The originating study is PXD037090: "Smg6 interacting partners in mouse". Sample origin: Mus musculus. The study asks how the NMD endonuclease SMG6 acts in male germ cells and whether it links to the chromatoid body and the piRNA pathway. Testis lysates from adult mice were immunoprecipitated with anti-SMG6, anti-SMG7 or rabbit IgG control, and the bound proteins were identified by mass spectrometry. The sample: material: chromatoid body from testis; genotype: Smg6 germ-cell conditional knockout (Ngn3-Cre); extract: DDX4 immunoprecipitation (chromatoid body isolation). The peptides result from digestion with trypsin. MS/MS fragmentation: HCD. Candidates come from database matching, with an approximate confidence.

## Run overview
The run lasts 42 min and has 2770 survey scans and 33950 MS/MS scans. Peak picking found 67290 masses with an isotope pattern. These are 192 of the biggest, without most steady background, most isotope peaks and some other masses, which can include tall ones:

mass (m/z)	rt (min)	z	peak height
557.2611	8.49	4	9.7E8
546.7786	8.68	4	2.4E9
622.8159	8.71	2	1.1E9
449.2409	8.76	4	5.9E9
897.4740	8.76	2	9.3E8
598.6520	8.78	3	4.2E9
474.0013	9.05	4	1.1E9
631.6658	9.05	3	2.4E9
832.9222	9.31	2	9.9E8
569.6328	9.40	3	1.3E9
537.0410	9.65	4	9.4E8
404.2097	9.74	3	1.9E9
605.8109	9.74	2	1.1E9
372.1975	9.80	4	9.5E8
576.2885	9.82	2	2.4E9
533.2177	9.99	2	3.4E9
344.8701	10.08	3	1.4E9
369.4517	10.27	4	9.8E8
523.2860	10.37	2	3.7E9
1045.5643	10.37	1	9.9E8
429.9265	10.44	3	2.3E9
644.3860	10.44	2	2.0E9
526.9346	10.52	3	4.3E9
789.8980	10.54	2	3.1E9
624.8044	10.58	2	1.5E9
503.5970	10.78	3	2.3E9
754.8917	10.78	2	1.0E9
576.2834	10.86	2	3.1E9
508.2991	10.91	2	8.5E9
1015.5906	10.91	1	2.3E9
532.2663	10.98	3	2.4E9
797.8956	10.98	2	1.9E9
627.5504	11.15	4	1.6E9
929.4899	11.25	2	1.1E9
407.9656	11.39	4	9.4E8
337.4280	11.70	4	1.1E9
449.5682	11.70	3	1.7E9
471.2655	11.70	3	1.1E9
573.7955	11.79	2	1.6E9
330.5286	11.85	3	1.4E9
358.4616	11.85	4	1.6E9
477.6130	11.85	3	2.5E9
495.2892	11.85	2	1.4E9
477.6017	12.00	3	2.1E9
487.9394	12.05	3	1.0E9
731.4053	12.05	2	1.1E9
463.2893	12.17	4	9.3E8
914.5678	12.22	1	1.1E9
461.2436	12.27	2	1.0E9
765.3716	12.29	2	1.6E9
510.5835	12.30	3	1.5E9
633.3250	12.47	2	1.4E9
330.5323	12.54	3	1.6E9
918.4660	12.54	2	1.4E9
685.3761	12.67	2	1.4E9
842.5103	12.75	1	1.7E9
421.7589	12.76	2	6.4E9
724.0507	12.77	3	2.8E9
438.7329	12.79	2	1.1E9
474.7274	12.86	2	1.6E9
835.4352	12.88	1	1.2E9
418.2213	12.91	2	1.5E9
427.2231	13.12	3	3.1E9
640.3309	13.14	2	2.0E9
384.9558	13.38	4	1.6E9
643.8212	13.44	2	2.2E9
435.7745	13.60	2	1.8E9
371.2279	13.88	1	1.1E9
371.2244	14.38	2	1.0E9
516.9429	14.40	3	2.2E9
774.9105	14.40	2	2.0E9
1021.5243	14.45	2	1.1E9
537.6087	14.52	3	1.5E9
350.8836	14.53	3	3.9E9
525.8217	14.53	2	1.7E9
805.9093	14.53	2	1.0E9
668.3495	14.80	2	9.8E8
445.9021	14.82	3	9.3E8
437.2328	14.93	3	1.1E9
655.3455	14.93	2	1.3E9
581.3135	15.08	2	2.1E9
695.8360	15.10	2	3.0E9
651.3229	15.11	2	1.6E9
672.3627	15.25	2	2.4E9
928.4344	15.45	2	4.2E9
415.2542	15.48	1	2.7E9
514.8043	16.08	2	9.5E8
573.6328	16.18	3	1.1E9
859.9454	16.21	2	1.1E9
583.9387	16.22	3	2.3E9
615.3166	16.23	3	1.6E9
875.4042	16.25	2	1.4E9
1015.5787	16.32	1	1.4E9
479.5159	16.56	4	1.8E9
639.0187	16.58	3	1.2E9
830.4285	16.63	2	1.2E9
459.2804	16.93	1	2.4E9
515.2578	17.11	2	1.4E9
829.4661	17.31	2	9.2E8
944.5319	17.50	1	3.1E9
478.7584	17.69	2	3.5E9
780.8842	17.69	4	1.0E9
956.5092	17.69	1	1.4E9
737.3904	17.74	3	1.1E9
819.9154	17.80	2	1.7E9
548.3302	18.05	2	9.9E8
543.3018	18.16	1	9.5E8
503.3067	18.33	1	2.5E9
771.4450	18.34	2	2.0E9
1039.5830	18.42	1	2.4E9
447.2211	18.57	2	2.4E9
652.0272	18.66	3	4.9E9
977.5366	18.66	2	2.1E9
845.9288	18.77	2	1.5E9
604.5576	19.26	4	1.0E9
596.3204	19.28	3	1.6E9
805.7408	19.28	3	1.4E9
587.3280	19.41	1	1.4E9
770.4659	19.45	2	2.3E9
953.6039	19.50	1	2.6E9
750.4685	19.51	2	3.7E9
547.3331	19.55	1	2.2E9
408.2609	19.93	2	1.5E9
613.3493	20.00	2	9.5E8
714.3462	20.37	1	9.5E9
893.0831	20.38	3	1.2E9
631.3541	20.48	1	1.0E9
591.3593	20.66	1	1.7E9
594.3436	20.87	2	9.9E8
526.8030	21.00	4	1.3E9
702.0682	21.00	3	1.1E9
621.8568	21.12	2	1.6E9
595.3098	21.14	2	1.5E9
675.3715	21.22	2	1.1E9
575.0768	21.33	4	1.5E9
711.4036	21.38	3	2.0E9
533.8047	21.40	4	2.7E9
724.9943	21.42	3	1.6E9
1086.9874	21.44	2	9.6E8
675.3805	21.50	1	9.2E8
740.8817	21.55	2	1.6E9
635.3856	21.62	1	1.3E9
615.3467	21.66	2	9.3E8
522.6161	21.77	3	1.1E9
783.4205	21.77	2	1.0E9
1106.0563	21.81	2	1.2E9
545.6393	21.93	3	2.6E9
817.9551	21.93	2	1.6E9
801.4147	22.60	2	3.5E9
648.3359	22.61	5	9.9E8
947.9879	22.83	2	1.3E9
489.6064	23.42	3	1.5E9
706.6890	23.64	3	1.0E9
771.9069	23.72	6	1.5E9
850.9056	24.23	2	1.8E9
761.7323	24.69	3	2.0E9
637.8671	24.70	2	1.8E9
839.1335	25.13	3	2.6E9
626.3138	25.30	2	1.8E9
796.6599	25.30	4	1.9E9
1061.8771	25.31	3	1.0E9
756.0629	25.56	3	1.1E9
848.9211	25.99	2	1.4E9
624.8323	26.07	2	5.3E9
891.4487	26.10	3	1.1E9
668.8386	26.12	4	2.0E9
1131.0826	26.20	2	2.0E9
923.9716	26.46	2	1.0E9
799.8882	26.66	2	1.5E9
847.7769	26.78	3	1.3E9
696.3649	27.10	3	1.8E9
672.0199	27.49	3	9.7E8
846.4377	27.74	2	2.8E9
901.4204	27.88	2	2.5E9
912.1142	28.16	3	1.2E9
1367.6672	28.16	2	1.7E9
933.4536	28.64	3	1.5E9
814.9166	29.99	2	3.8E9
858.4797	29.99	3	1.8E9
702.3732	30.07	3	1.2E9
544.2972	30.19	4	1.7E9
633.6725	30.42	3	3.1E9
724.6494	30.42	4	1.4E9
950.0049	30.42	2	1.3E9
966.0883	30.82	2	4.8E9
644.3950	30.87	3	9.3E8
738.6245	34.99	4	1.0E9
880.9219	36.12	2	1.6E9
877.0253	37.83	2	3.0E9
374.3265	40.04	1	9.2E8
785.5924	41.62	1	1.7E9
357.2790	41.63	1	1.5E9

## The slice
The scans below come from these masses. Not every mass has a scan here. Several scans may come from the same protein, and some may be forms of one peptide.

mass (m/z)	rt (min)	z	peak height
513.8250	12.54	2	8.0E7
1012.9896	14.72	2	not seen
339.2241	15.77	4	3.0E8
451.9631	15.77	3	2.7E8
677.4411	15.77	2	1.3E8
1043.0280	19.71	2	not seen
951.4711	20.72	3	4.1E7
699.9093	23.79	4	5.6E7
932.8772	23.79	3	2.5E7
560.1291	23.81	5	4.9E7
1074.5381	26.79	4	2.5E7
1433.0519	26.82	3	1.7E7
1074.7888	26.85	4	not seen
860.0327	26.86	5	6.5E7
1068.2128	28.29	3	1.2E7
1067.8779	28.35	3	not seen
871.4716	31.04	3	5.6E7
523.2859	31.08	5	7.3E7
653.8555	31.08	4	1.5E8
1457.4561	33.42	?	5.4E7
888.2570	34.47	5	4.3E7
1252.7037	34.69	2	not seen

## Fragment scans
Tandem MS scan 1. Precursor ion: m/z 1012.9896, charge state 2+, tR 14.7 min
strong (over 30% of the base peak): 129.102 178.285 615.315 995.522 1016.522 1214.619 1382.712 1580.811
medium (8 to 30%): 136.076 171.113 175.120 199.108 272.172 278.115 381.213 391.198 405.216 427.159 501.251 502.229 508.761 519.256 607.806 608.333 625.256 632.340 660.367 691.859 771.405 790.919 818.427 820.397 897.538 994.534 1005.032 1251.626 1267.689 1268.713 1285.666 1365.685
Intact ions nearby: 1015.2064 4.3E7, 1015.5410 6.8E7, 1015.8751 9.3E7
Fragment annotation: y1 +R 175.120; y6 660.367; y7 +C(+57.02) 820.397; y9 +PV 1016.522; y11 +PT 1214.619; y11^2 607.806; y12 +A 1285.666; y13 +P 1382.712; y13^2 691.859; y15 +PT 1580.811; y15^2 790.919; y13-NH3 1365.685; b5-H2O 427.159; b7-H2O 625.256; int PT-CO 171.113; int PT 199.108
Rank 1: GQDGSPTPAPTPVC(+57.02)PSTSLR
Assignment confidence: 90%
Protein: Cullin-9 (Cul9, Q80TT8)

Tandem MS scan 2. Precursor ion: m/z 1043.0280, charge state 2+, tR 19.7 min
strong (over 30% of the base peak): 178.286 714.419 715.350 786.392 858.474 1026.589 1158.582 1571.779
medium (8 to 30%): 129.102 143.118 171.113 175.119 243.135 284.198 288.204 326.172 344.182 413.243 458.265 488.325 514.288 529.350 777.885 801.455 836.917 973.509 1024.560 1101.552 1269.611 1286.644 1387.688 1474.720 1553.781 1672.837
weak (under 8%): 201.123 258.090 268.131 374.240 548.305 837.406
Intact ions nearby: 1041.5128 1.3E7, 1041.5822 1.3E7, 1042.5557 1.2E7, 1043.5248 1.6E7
Fragment annotation: y1 +R 175.119; y2 +I 288.204; y4 +SL 488.325; y6 +PE 714.419; y7 +S 801.455; y8 +G 858.474; y9 +D 973.509; y10 +Q 1101.552; y11 +G 1158.582; y12 +Q 1286.644; y13 +T 1387.688; y14 +S 1474.720; y15 +P 1571.779; y15^2 786.392; y16 +T 1672.837; y16^2 836.917; b2 +AV 171.113; b3 +L 284.198; b4 +E 413.243; b5 +T 514.288; y12-NH3 1269.611; y15-H2O 1553.781; y15-NH3^2 777.885; a2 143.118; int SL 201.123; int LE 243.135; int LET-H2O 326.172; int LET 344.182
Rank 1: AVLETPSTQGQDGSPESLIR
Assignment confidence: 99%
Protein: Cullin-9 (Cul9, Q80TT8)

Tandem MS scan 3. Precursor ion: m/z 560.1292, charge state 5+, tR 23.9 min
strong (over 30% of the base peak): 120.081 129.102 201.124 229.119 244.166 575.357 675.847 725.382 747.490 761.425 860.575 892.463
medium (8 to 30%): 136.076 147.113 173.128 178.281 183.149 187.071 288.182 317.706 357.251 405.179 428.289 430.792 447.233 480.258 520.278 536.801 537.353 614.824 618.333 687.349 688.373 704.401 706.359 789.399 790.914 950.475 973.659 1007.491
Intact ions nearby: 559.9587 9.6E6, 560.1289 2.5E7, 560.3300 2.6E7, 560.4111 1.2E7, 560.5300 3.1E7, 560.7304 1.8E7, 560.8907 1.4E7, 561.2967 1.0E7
Fragment annotation: y1 +K 147.113; y2 +P 244.166; y3 +I 357.251; y4 +A 428.289; y5 +F 575.357; y5^2 288.182; y6 +E 704.401; y7 +G 761.425; b5 537.353; b6^2 +P 317.706; b7 +L 747.490; b8 +L 860.575; b8^2 430.792; b9 +I 973.659; y1-H2O 129.102; y13-NH3^2 687.349; int SI-CO 173.128; int GE 187.071; int SI 201.124; int ID 229.119; int GEFA 405.179; imm F 120.081
Rank 1: IRPVAPLLIPHKANIDSSIGEFAIPK
Assignment confidence: 90%
Protein: Steroid 17-alpha-hydroxylase/17,20 lyase (Cyp17a1, P27786)

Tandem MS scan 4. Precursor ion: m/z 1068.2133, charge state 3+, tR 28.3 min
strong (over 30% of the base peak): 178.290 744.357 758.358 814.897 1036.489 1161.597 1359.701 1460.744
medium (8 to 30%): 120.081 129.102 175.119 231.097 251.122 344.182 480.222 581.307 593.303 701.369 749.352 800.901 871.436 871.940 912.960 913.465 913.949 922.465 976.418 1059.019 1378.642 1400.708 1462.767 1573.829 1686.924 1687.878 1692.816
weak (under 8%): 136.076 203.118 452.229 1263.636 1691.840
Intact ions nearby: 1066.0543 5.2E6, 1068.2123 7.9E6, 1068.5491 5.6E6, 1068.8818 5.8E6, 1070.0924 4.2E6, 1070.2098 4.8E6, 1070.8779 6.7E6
Fragment annotation: y1 +R 175.119; y7 701.369; y11 1161.597; y11^2 581.307; y13 +PT 1359.701; y14 +T 1460.744; y15 +I 1573.829; y16 +L 1686.924; b8 1036.489; b12 1378.642; b13^2 +H 758.358; b14^2 +L 814.897; b15^2 +I 871.436; b7-H2O^2 452.229; b13-H2O^2 749.352; b16-H2O^2 912.960; a2 251.122; int PTGSH 480.222; int PTGSHL 593.303; imm F 120.081; imm Y 136.076; b15^2+i 871.940; b16-H2O^2+i 913.465
Rank 1: FMPERFLDPTGSHLITPTPSYLPFGAGPR as its M+1 isotope
Assignment confidence: 90%
Protein: Steroid 17-alpha-hydroxylase/17,20 lyase (Cyp17a1, P27786)

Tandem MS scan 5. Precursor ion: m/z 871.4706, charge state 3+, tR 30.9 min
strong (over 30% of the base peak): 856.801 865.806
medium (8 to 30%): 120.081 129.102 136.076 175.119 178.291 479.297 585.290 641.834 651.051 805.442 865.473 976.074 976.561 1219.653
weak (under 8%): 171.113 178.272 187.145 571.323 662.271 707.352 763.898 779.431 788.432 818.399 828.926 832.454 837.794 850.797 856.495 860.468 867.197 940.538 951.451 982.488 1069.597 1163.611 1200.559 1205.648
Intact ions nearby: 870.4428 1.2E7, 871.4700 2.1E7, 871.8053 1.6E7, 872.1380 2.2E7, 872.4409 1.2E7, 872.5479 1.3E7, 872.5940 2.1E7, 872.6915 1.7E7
Fragment annotation: y1 +R 175.119; y8^2 479.297; y16^2 976.074; y20^3 805.442; y21^3 +P 837.794; b6 662.271; b10^2 585.290; b11^2 +L 641.834; b12^2 +M 707.352; b13^2 +L 763.898; b21^2 1219.653; y9-NH3 1069.597; a2 171.113; p-H2O^3 865.473; p-NH3^3 865.806; imm F 120.081
Rank 1: TPSFNDRTHLLMLEATIREVLR
Assignment confidence: 90%
Protein: Steroid 17-alpha-hydroxylase/17,20 lyase (Cyp17a1, P27786)

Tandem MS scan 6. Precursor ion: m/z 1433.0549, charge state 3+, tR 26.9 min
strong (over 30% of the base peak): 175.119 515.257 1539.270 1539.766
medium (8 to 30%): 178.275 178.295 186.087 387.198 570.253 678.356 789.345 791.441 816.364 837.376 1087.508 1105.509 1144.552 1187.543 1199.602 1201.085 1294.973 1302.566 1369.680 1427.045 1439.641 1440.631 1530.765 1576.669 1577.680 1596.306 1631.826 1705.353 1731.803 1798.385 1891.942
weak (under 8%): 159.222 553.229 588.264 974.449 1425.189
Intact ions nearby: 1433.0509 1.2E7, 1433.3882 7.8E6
Fragment annotation: y1 +R 175.119; y3 +PD 387.198; y4 +Q 515.257; y6 +WD 816.364; y9 +KNE 1187.543; y10 +D 1302.566; y11 +H 1439.641; y12 +H 1576.669; y18^2 1144.552; y19^2 +I 1201.085; y22^2 +THV 1369.680; y25^2 +PKD 1539.766; y26^2 +I 1596.306; y27^2 +A 1631.826; y28^2 +F 1705.353; y30^2 +GE 1798.385; b2 +AN 186.087; b6 588.264; b11 1105.509; y25-H2O^2 1530.765; b6-H2O 570.253; b11-H2O 1087.508; p-NH3^3 1427.045; int PKDTHV 678.356; y12+i 1577.680
Rank 1: ANIDSSIGEFAIPKDTHVIIN(+0.98)LWALHHDKNEWDQPDR as its M+1 isotope
Assignment confidence: 80%
Competing matches: ANIDSSIGEFAIPKDTHVIINLWALHHDKN(+0.98)EWDQPDR as its M+1 isotope, 10%
Protein: Steroid 17-alpha-hydroxylase/17,20 lyase (Cyp17a1, P27786)

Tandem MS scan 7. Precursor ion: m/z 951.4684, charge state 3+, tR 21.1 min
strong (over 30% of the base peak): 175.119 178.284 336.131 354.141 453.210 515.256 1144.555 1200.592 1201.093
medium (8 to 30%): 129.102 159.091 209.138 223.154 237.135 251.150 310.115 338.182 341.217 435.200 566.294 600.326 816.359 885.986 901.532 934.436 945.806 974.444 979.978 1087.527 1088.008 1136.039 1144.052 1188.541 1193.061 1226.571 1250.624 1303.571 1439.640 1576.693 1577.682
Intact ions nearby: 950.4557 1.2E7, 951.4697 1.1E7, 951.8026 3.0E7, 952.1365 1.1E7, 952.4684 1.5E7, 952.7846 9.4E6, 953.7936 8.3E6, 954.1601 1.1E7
Fragment annotation: y1 +R 175.119; y4 +QPD 515.256; y6 +WD 816.359; y11 1439.640; y12 +H 1576.693; y17^2 1087.527; y18^2 +I 1144.052; y19^2 +I 1200.592; b3 +DTH 354.141; b4 +V 453.210; b5 +I 566.294; b3-H2O 336.131; b4-H2O 435.200; int HV-CO 209.138; int LH-CO 223.154; int HV 237.135; int LH 251.150; int THV 338.182; int IIN 341.217; imm W 159.091; y18^2+i 1144.555; y19^2+i 1201.093
Rank 1: DTHVIINLWALHHDKNEWDQPDR
Assignment confidence: 90%
Protein: Steroid 17-alpha-hydroxylase/17,20 lyase (Cyp17a1, P27786)

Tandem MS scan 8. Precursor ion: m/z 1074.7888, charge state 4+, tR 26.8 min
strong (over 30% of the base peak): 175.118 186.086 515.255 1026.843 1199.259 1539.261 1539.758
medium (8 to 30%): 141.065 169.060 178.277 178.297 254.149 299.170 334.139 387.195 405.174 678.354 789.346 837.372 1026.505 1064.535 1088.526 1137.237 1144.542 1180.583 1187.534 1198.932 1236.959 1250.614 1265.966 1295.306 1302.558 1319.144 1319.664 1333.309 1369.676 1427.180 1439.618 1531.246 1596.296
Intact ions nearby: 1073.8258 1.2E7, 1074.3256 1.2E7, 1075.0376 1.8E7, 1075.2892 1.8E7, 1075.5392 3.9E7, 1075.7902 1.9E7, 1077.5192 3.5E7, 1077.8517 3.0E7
Relative to scan 7, the neutral mass is about 1443.74 Da heavier. Shared peaks include scan 7's y1, y4 and y11.
Fragment annotation: y1 +R 175.118; y3 +PD 387.195; y4 +Q 515.255; y9 1187.534; y10 +D 1302.558; y11 +H 1439.618; y18^2 1144.542; y20^2 +VI 1250.614; y21^2 +H 1319.144; y22^2 +T 1369.676; y23^2 +D 1427.180; y25^2 +PK 1539.758; y25^3 1026.843; y26^2 +I 1596.296; y26^3 1064.535; y28^3 +FA 1137.237; y30^3 +GE 1199.259; y31^3 +I 1236.959; y32^3 +S 1265.966; y34^3 +DS 1333.309; b2 +AN 186.086; b3 +I 299.170; y25-NH3^2 1531.246; b2-NH3 169.060; int GEF 334.139; int GEFA 405.174; int PKDTHV 678.354
Rank 1: ANIDSSIGEFAIPKDTHVIIN(+0.98)LWALHHDKNEWDQPDR
Assignment confidence: 90%
Protein: Steroid 17-alpha-hydroxylase/17,20 lyase (Cyp17a1, P27786)

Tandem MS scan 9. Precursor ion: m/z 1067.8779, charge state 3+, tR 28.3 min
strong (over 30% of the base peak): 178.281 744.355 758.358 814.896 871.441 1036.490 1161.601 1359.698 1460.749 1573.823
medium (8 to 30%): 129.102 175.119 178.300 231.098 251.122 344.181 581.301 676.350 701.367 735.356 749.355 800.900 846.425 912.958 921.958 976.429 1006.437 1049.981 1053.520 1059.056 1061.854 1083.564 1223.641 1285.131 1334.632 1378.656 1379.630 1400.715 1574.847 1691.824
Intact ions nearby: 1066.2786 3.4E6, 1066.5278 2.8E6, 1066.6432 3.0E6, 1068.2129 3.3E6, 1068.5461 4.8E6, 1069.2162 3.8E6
Fragment annotation: y1 +R 175.119; y7 701.367; y11 1161.601; y11^2 581.301; y13 +PT 1359.698; y14 +T 1460.749; y15 +I 1573.823; y21^2 1083.564; b8 1036.490; b12 1378.656; b13^2 +H 758.358; b14^2 +L 814.896; b15^2 +I 871.441; b16^2 +T 921.958; b13-H2O^2 749.355; b16-H2O^2 912.958; a2 251.122; p-H2O^3 1061.854
Rank 1: FMPERFLDPTGSHLITPTPSYLPFGAGPR
Assignment confidence: 90%
Protein: Steroid 17-alpha-hydroxylase/17,20 lyase (Cyp17a1, P27786)

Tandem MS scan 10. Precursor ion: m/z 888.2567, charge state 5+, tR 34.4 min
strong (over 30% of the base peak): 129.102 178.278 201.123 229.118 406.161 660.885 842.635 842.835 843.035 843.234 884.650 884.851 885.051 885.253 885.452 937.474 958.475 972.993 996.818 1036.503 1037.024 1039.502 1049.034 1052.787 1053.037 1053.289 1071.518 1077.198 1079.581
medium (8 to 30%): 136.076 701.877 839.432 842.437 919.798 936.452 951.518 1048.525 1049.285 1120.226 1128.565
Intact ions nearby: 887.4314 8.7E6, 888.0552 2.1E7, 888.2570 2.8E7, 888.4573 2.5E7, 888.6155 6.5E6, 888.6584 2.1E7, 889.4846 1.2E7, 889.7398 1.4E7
Fragment annotation: no ion series assigned
Rank 1: none found

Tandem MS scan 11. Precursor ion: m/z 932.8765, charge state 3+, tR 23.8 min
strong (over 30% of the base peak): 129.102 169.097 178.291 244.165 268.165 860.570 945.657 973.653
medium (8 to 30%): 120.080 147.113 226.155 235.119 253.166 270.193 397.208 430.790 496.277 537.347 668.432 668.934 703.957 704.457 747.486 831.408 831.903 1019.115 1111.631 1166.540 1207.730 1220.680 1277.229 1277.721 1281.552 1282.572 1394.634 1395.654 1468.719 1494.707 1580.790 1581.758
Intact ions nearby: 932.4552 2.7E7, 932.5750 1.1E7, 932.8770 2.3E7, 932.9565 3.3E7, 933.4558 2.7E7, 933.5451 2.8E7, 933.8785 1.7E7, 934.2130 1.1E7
The same neutral mass as scan 3, in a different charge state and at about the same time. The peaks in common include scan 3's b5, b7, b8, b8^2, b9, y1 and y2.
Fragment annotation: y1 +K 147.113; y2 +P 244.165; b2 +IR 270.193; b5 +PVA 537.347; b7 +PL 747.486; b8 +L 860.570; b8^2 430.790; b9 +I 973.653; b12^2 +PHK 668.432; b13^2 +A 703.957; b21^2 1111.631; b23^2 +FA 1220.680; b24^2 +I 1277.229; y1-H2O 129.102; y2-H2O 226.155; b2-NH3 253.166; a9 945.657; int AP 169.097; int PH 235.119; int PVA 268.165; imm F 120.080; b12^2+i 668.934; b13^2+i 704.457; b24^2+i 1277.721
Rank 1: IRPVAPLLIPHKANIDSSIGEFAIPK
Assignment confidence: 90%
Protein: Steroid 17-alpha-hydroxylase/17,20 lyase (Cyp17a1, P27786)

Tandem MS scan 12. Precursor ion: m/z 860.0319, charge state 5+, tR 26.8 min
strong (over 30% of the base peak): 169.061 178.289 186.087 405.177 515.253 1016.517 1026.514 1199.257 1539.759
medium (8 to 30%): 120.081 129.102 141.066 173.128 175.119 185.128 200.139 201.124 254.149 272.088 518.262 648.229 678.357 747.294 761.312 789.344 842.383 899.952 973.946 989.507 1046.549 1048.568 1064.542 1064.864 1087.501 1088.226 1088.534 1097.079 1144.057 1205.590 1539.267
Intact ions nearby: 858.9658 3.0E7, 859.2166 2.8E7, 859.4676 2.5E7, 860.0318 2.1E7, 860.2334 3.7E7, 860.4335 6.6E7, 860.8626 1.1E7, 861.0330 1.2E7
Fragment annotation: y1 +R 175.119; y4 +QPD 515.253; y15^2 973.946; y17^2 +NL 1087.501; y18^2 +I 1144.057; y25^2 1539.267; y25^3 1026.514; b2 +AN 186.087; b2-NH3 169.061; int GEFA 405.177; int PKDTHV 678.357; imm F 120.081; y25^2+i 1539.759
Rank 1: ANIDSSIGEFAIPKDTHVIINLWALHHDKNEWDQPDR as its M+1 isotope
Assignment confidence: 60%
Protein: Steroid 17-alpha-hydroxylase/17,20 lyase (Cyp17a1, P27786), if the peptide is right

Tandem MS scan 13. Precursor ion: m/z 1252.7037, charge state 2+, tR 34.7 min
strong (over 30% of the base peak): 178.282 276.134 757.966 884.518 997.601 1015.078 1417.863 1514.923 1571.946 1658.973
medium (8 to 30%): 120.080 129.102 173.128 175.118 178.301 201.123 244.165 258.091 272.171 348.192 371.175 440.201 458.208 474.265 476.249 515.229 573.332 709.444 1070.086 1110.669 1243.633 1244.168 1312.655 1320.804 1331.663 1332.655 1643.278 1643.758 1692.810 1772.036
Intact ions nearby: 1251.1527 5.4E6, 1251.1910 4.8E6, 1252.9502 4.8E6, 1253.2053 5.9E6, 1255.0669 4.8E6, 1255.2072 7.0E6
Fragment annotation: y1 +R 175.118; y2 +P 272.171; y4 +TT 474.265; y5 +V 573.332; y8 +PTI 884.518; y9 +L 997.601; y10 +L 1110.669; y12 +PL 1320.804; y13 +P 1417.863; y13^2 709.444; y14 +P 1514.923; y14^2 757.966; y15 +G 1571.946; y16 +S 1658.973; y17 +L 1772.036; y19^2 +PC(+57.02) 1015.078; b2 +SI 201.123; b3 +F 348.192; b4 +Q 476.249; y20-H2O^2 1070.086; a2 173.128; p-NH3^2 1244.168; int PC(+57.02) 258.091; int FQ 276.134; int PC(+57.02)L 371.175; int PC(+57.02)LS 458.208; int PC(+57.02)LSG 515.229; imm F 120.080
Rank 1: SIFQPC(+57.02)LSGPPPLLLPTIVTTPR
Assignment confidence: 99%
Protein: Cullin-9 (Cul9, Q80TT8)

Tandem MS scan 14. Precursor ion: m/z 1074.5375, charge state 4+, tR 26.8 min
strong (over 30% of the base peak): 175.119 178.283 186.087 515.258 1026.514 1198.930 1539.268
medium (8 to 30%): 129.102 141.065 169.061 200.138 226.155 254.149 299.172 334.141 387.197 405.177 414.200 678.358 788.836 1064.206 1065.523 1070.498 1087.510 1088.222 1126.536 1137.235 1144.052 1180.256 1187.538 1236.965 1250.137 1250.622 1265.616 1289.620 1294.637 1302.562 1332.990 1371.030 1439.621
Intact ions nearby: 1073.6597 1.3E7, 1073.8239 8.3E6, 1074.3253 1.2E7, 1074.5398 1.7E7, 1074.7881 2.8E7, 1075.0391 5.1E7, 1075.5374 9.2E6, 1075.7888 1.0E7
Against scan 8, this peptide measures about 1.01 Da lighter. Shared peaks include that scan's b2, b3, y1, y3, y4, y9, y10 and y11. Shifted by that mass, divided by the ion's charge: that scan's y18^2 to 1144.052, y20^2 to 1250.137, y25^2 to 1539.268, y25^3 to 1026.514, y26^3 to 1064.206.
Fragment annotation: y1 +R 175.119; y3 +PD 387.197; y4 +Q 515.258; y9 1187.538; y10 +D 1302.562; y11 +H 1439.621; y12^2 +H 788.836; y17^2 1087.510; y18^2 +I 1144.052; y20^2 +VI 1250.137; y25^2 1539.268; y25^3 1026.514; y26^3 +I 1064.206; y30^3 1198.930; y32^3 +SI 1265.616; y33^3 +S 1294.637; y34^3 +D 1332.990; b2 +AN 186.087; b3 +I 299.172; b4 +D 414.200; b2-NH3 169.061; int PK 226.155; int GEF 334.141; int GEFA 405.177; int PKDTHV 678.358
Rank 1: ANIDSSIGEFAIPKDTHVIINLWALHHDKNEWDQPDR
Assignment confidence: 90%
Protein: Steroid 17-alpha-hydroxylase/17,20 lyase (Cyp17a1, P27786)

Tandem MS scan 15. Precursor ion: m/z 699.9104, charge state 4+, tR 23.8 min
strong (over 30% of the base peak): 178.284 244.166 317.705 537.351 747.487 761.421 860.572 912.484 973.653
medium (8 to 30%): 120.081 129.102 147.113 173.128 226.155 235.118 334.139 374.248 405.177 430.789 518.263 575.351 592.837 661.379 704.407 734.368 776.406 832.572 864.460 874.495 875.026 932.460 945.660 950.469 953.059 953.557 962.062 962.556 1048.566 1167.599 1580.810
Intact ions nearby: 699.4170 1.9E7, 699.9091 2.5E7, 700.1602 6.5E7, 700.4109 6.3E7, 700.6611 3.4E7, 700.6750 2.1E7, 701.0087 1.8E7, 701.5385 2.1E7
The same neutral mass as scan 3, at another charge and at about the same time. Shared peaks include scan 3's b7, b8, b8^2, b9, y1, y2, y5 and y7.
Fragment annotation: y1 +K 147.113; y2 +P 244.166; y5 +FAI 575.351; y7 +GE 761.421; y10 +SSI 1048.566; y17^2 912.484; b5 537.351; b6^2 +P 317.705; b7 +L 747.487; b7^2 374.248; b8 +L 860.572; b8^2 430.789; b9 +I 973.653; b16^2 875.026; b18^2 +SS 962.062; y1-H2O 129.102; y2-H2O 226.155; b18-H2O^2 953.059; b18-NH3^2 953.557; a8 832.572; a9 945.660; int PH 235.118; int GEF 334.139; int GEFA 405.177; int PHKANI 661.379; imm F 120.081; b18^2+i 962.556
Rank 1: IRPVAPLLIPHKANIDSSIGEFAIPK
Assignment confidence: 90%
Protein: Steroid 17-alpha-hydroxylase/17,20 lyase (Cyp17a1, P27786)

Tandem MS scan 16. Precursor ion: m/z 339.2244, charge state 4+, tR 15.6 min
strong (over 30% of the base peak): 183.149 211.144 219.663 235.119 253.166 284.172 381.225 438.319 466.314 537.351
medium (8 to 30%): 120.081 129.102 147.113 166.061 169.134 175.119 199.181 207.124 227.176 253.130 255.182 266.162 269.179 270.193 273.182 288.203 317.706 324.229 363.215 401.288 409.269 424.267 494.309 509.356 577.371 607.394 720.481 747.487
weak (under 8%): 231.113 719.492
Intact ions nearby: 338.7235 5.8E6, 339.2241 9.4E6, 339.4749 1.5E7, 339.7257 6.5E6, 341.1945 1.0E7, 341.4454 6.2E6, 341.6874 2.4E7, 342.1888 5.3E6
Against scan 11, the neutral mass is about 1442.74 Da lighter. The peaks in common include scan 11's b2, b5, b7 and y1.
Fragment annotation: y1 +K 147.113; y2 +H 284.172; y3 +P 381.225; y4 +I 494.309; y5 +L 607.394; y6 +L 720.481; y7^2 +P 409.269; y7^3 273.182; b2 +IR 270.193; b4 +PV 466.314; b5 +A 537.351; b5^2 269.179; b6^2 +P 317.706; b7 +L 747.487; y1-H2O 129.102; y2-H2O 266.162; y3-H2O 363.215; b2-NH3 253.166; b3-H2O^2 175.119; a4 438.319; a5 509.356; a7 719.492; int PL-CO 183.149; int LL-CO 199.181; int PH-CO 207.124; int PL 211.144; int LL 227.176; int PH 235.119; int PLL 324.229; int RPVA 424.267
Rank 1: IRPVAPLLIPHK
Assignment confidence: 99%
Protein: Steroid 17-alpha-hydroxylase/17,20 lyase (Cyp17a1, P27786)

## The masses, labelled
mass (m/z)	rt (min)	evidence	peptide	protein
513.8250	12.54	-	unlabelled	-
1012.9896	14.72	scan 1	GQDGSPTPAPTPVC(+57.02)PSTSLR	Cul9
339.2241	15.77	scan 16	IRPVAPLLIPHK	Cyp17a1
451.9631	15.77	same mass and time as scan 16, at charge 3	IRPVAPLLIPHK	Cyp17a1
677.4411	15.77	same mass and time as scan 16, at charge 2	IRPVAPLLIPHK	Cyp17a1
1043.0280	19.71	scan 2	AVLETPSTQGQDGSPESLIR	Cul9
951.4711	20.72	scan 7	DTHVIINLWALHHDKNEWDQPDR	Cyp17a1
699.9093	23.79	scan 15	IRPVAPLLIPHKANIDSSIGEFAIPK	Cyp17a1
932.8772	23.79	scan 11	IRPVAPLLIPHKANIDSSIGEFAIPK	Cyp17a1
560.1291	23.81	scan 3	IRPVAPLLIPHKANIDSSIGEFAIPK	Cyp17a1
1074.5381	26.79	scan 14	ANIDSSIGEFAIPKDTHVIINLWALHHDKNEWDQPDR	Cyp17a1
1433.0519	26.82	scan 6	ANIDSSIGEFAIPKDTHVIIN(+0.98)LWALHHDKNEWDQPDR as its M+1 isotope (uncertain)	Cyp17a1
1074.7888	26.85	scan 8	ANIDSSIGEFAIPKDTHVIIN(+0.98)LWALHHDKNEWDQPDR	Cyp17a1
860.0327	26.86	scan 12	ANIDSSIGEFAIPKDTHVIINLWALHHDKNEWDQPDR as its M+1 isotope (uncertain)	Cyp17a1, if the peptide is right
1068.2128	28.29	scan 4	FMPERFLDPTGSHLITPTPSYLPFGAGPR as its M+1 isotope	Cyp17a1
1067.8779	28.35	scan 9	FMPERFLDPTGSHLITPTPSYLPFGAGPR	Cyp17a1
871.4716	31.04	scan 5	TPSFNDRTHLLMLEATIREVLR	Cyp17a1
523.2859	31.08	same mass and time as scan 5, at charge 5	TPSFNDRTHLLMLEATIREVLR	Cyp17a1
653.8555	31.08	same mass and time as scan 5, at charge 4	TPSFNDRTHLLMLEATIREVLR	Cyp17a1
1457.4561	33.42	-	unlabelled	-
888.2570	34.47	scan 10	unlabelled	-
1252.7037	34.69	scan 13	SIFQPC(+57.02)LSGPPPLLLPTIVTTPR	Cul9

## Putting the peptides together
- Scans 1, 2 and 13: 3 peptides of Cullin-9 (Cul9, Q80TT8). These scans cover residues 336-358, 936-955 and 1455-1474 of its 2530 residues.
- Scans 3, 4, 5, 6, 7, 8, 9, 11, 14, 15 and 16: 6 peptides of Steroid 17-alpha-hydroxylase/17,20 lyase (Cyp17a1, P27786). These scans cover residues 340-439 of its 507 residues. Scan 12 may belong here too.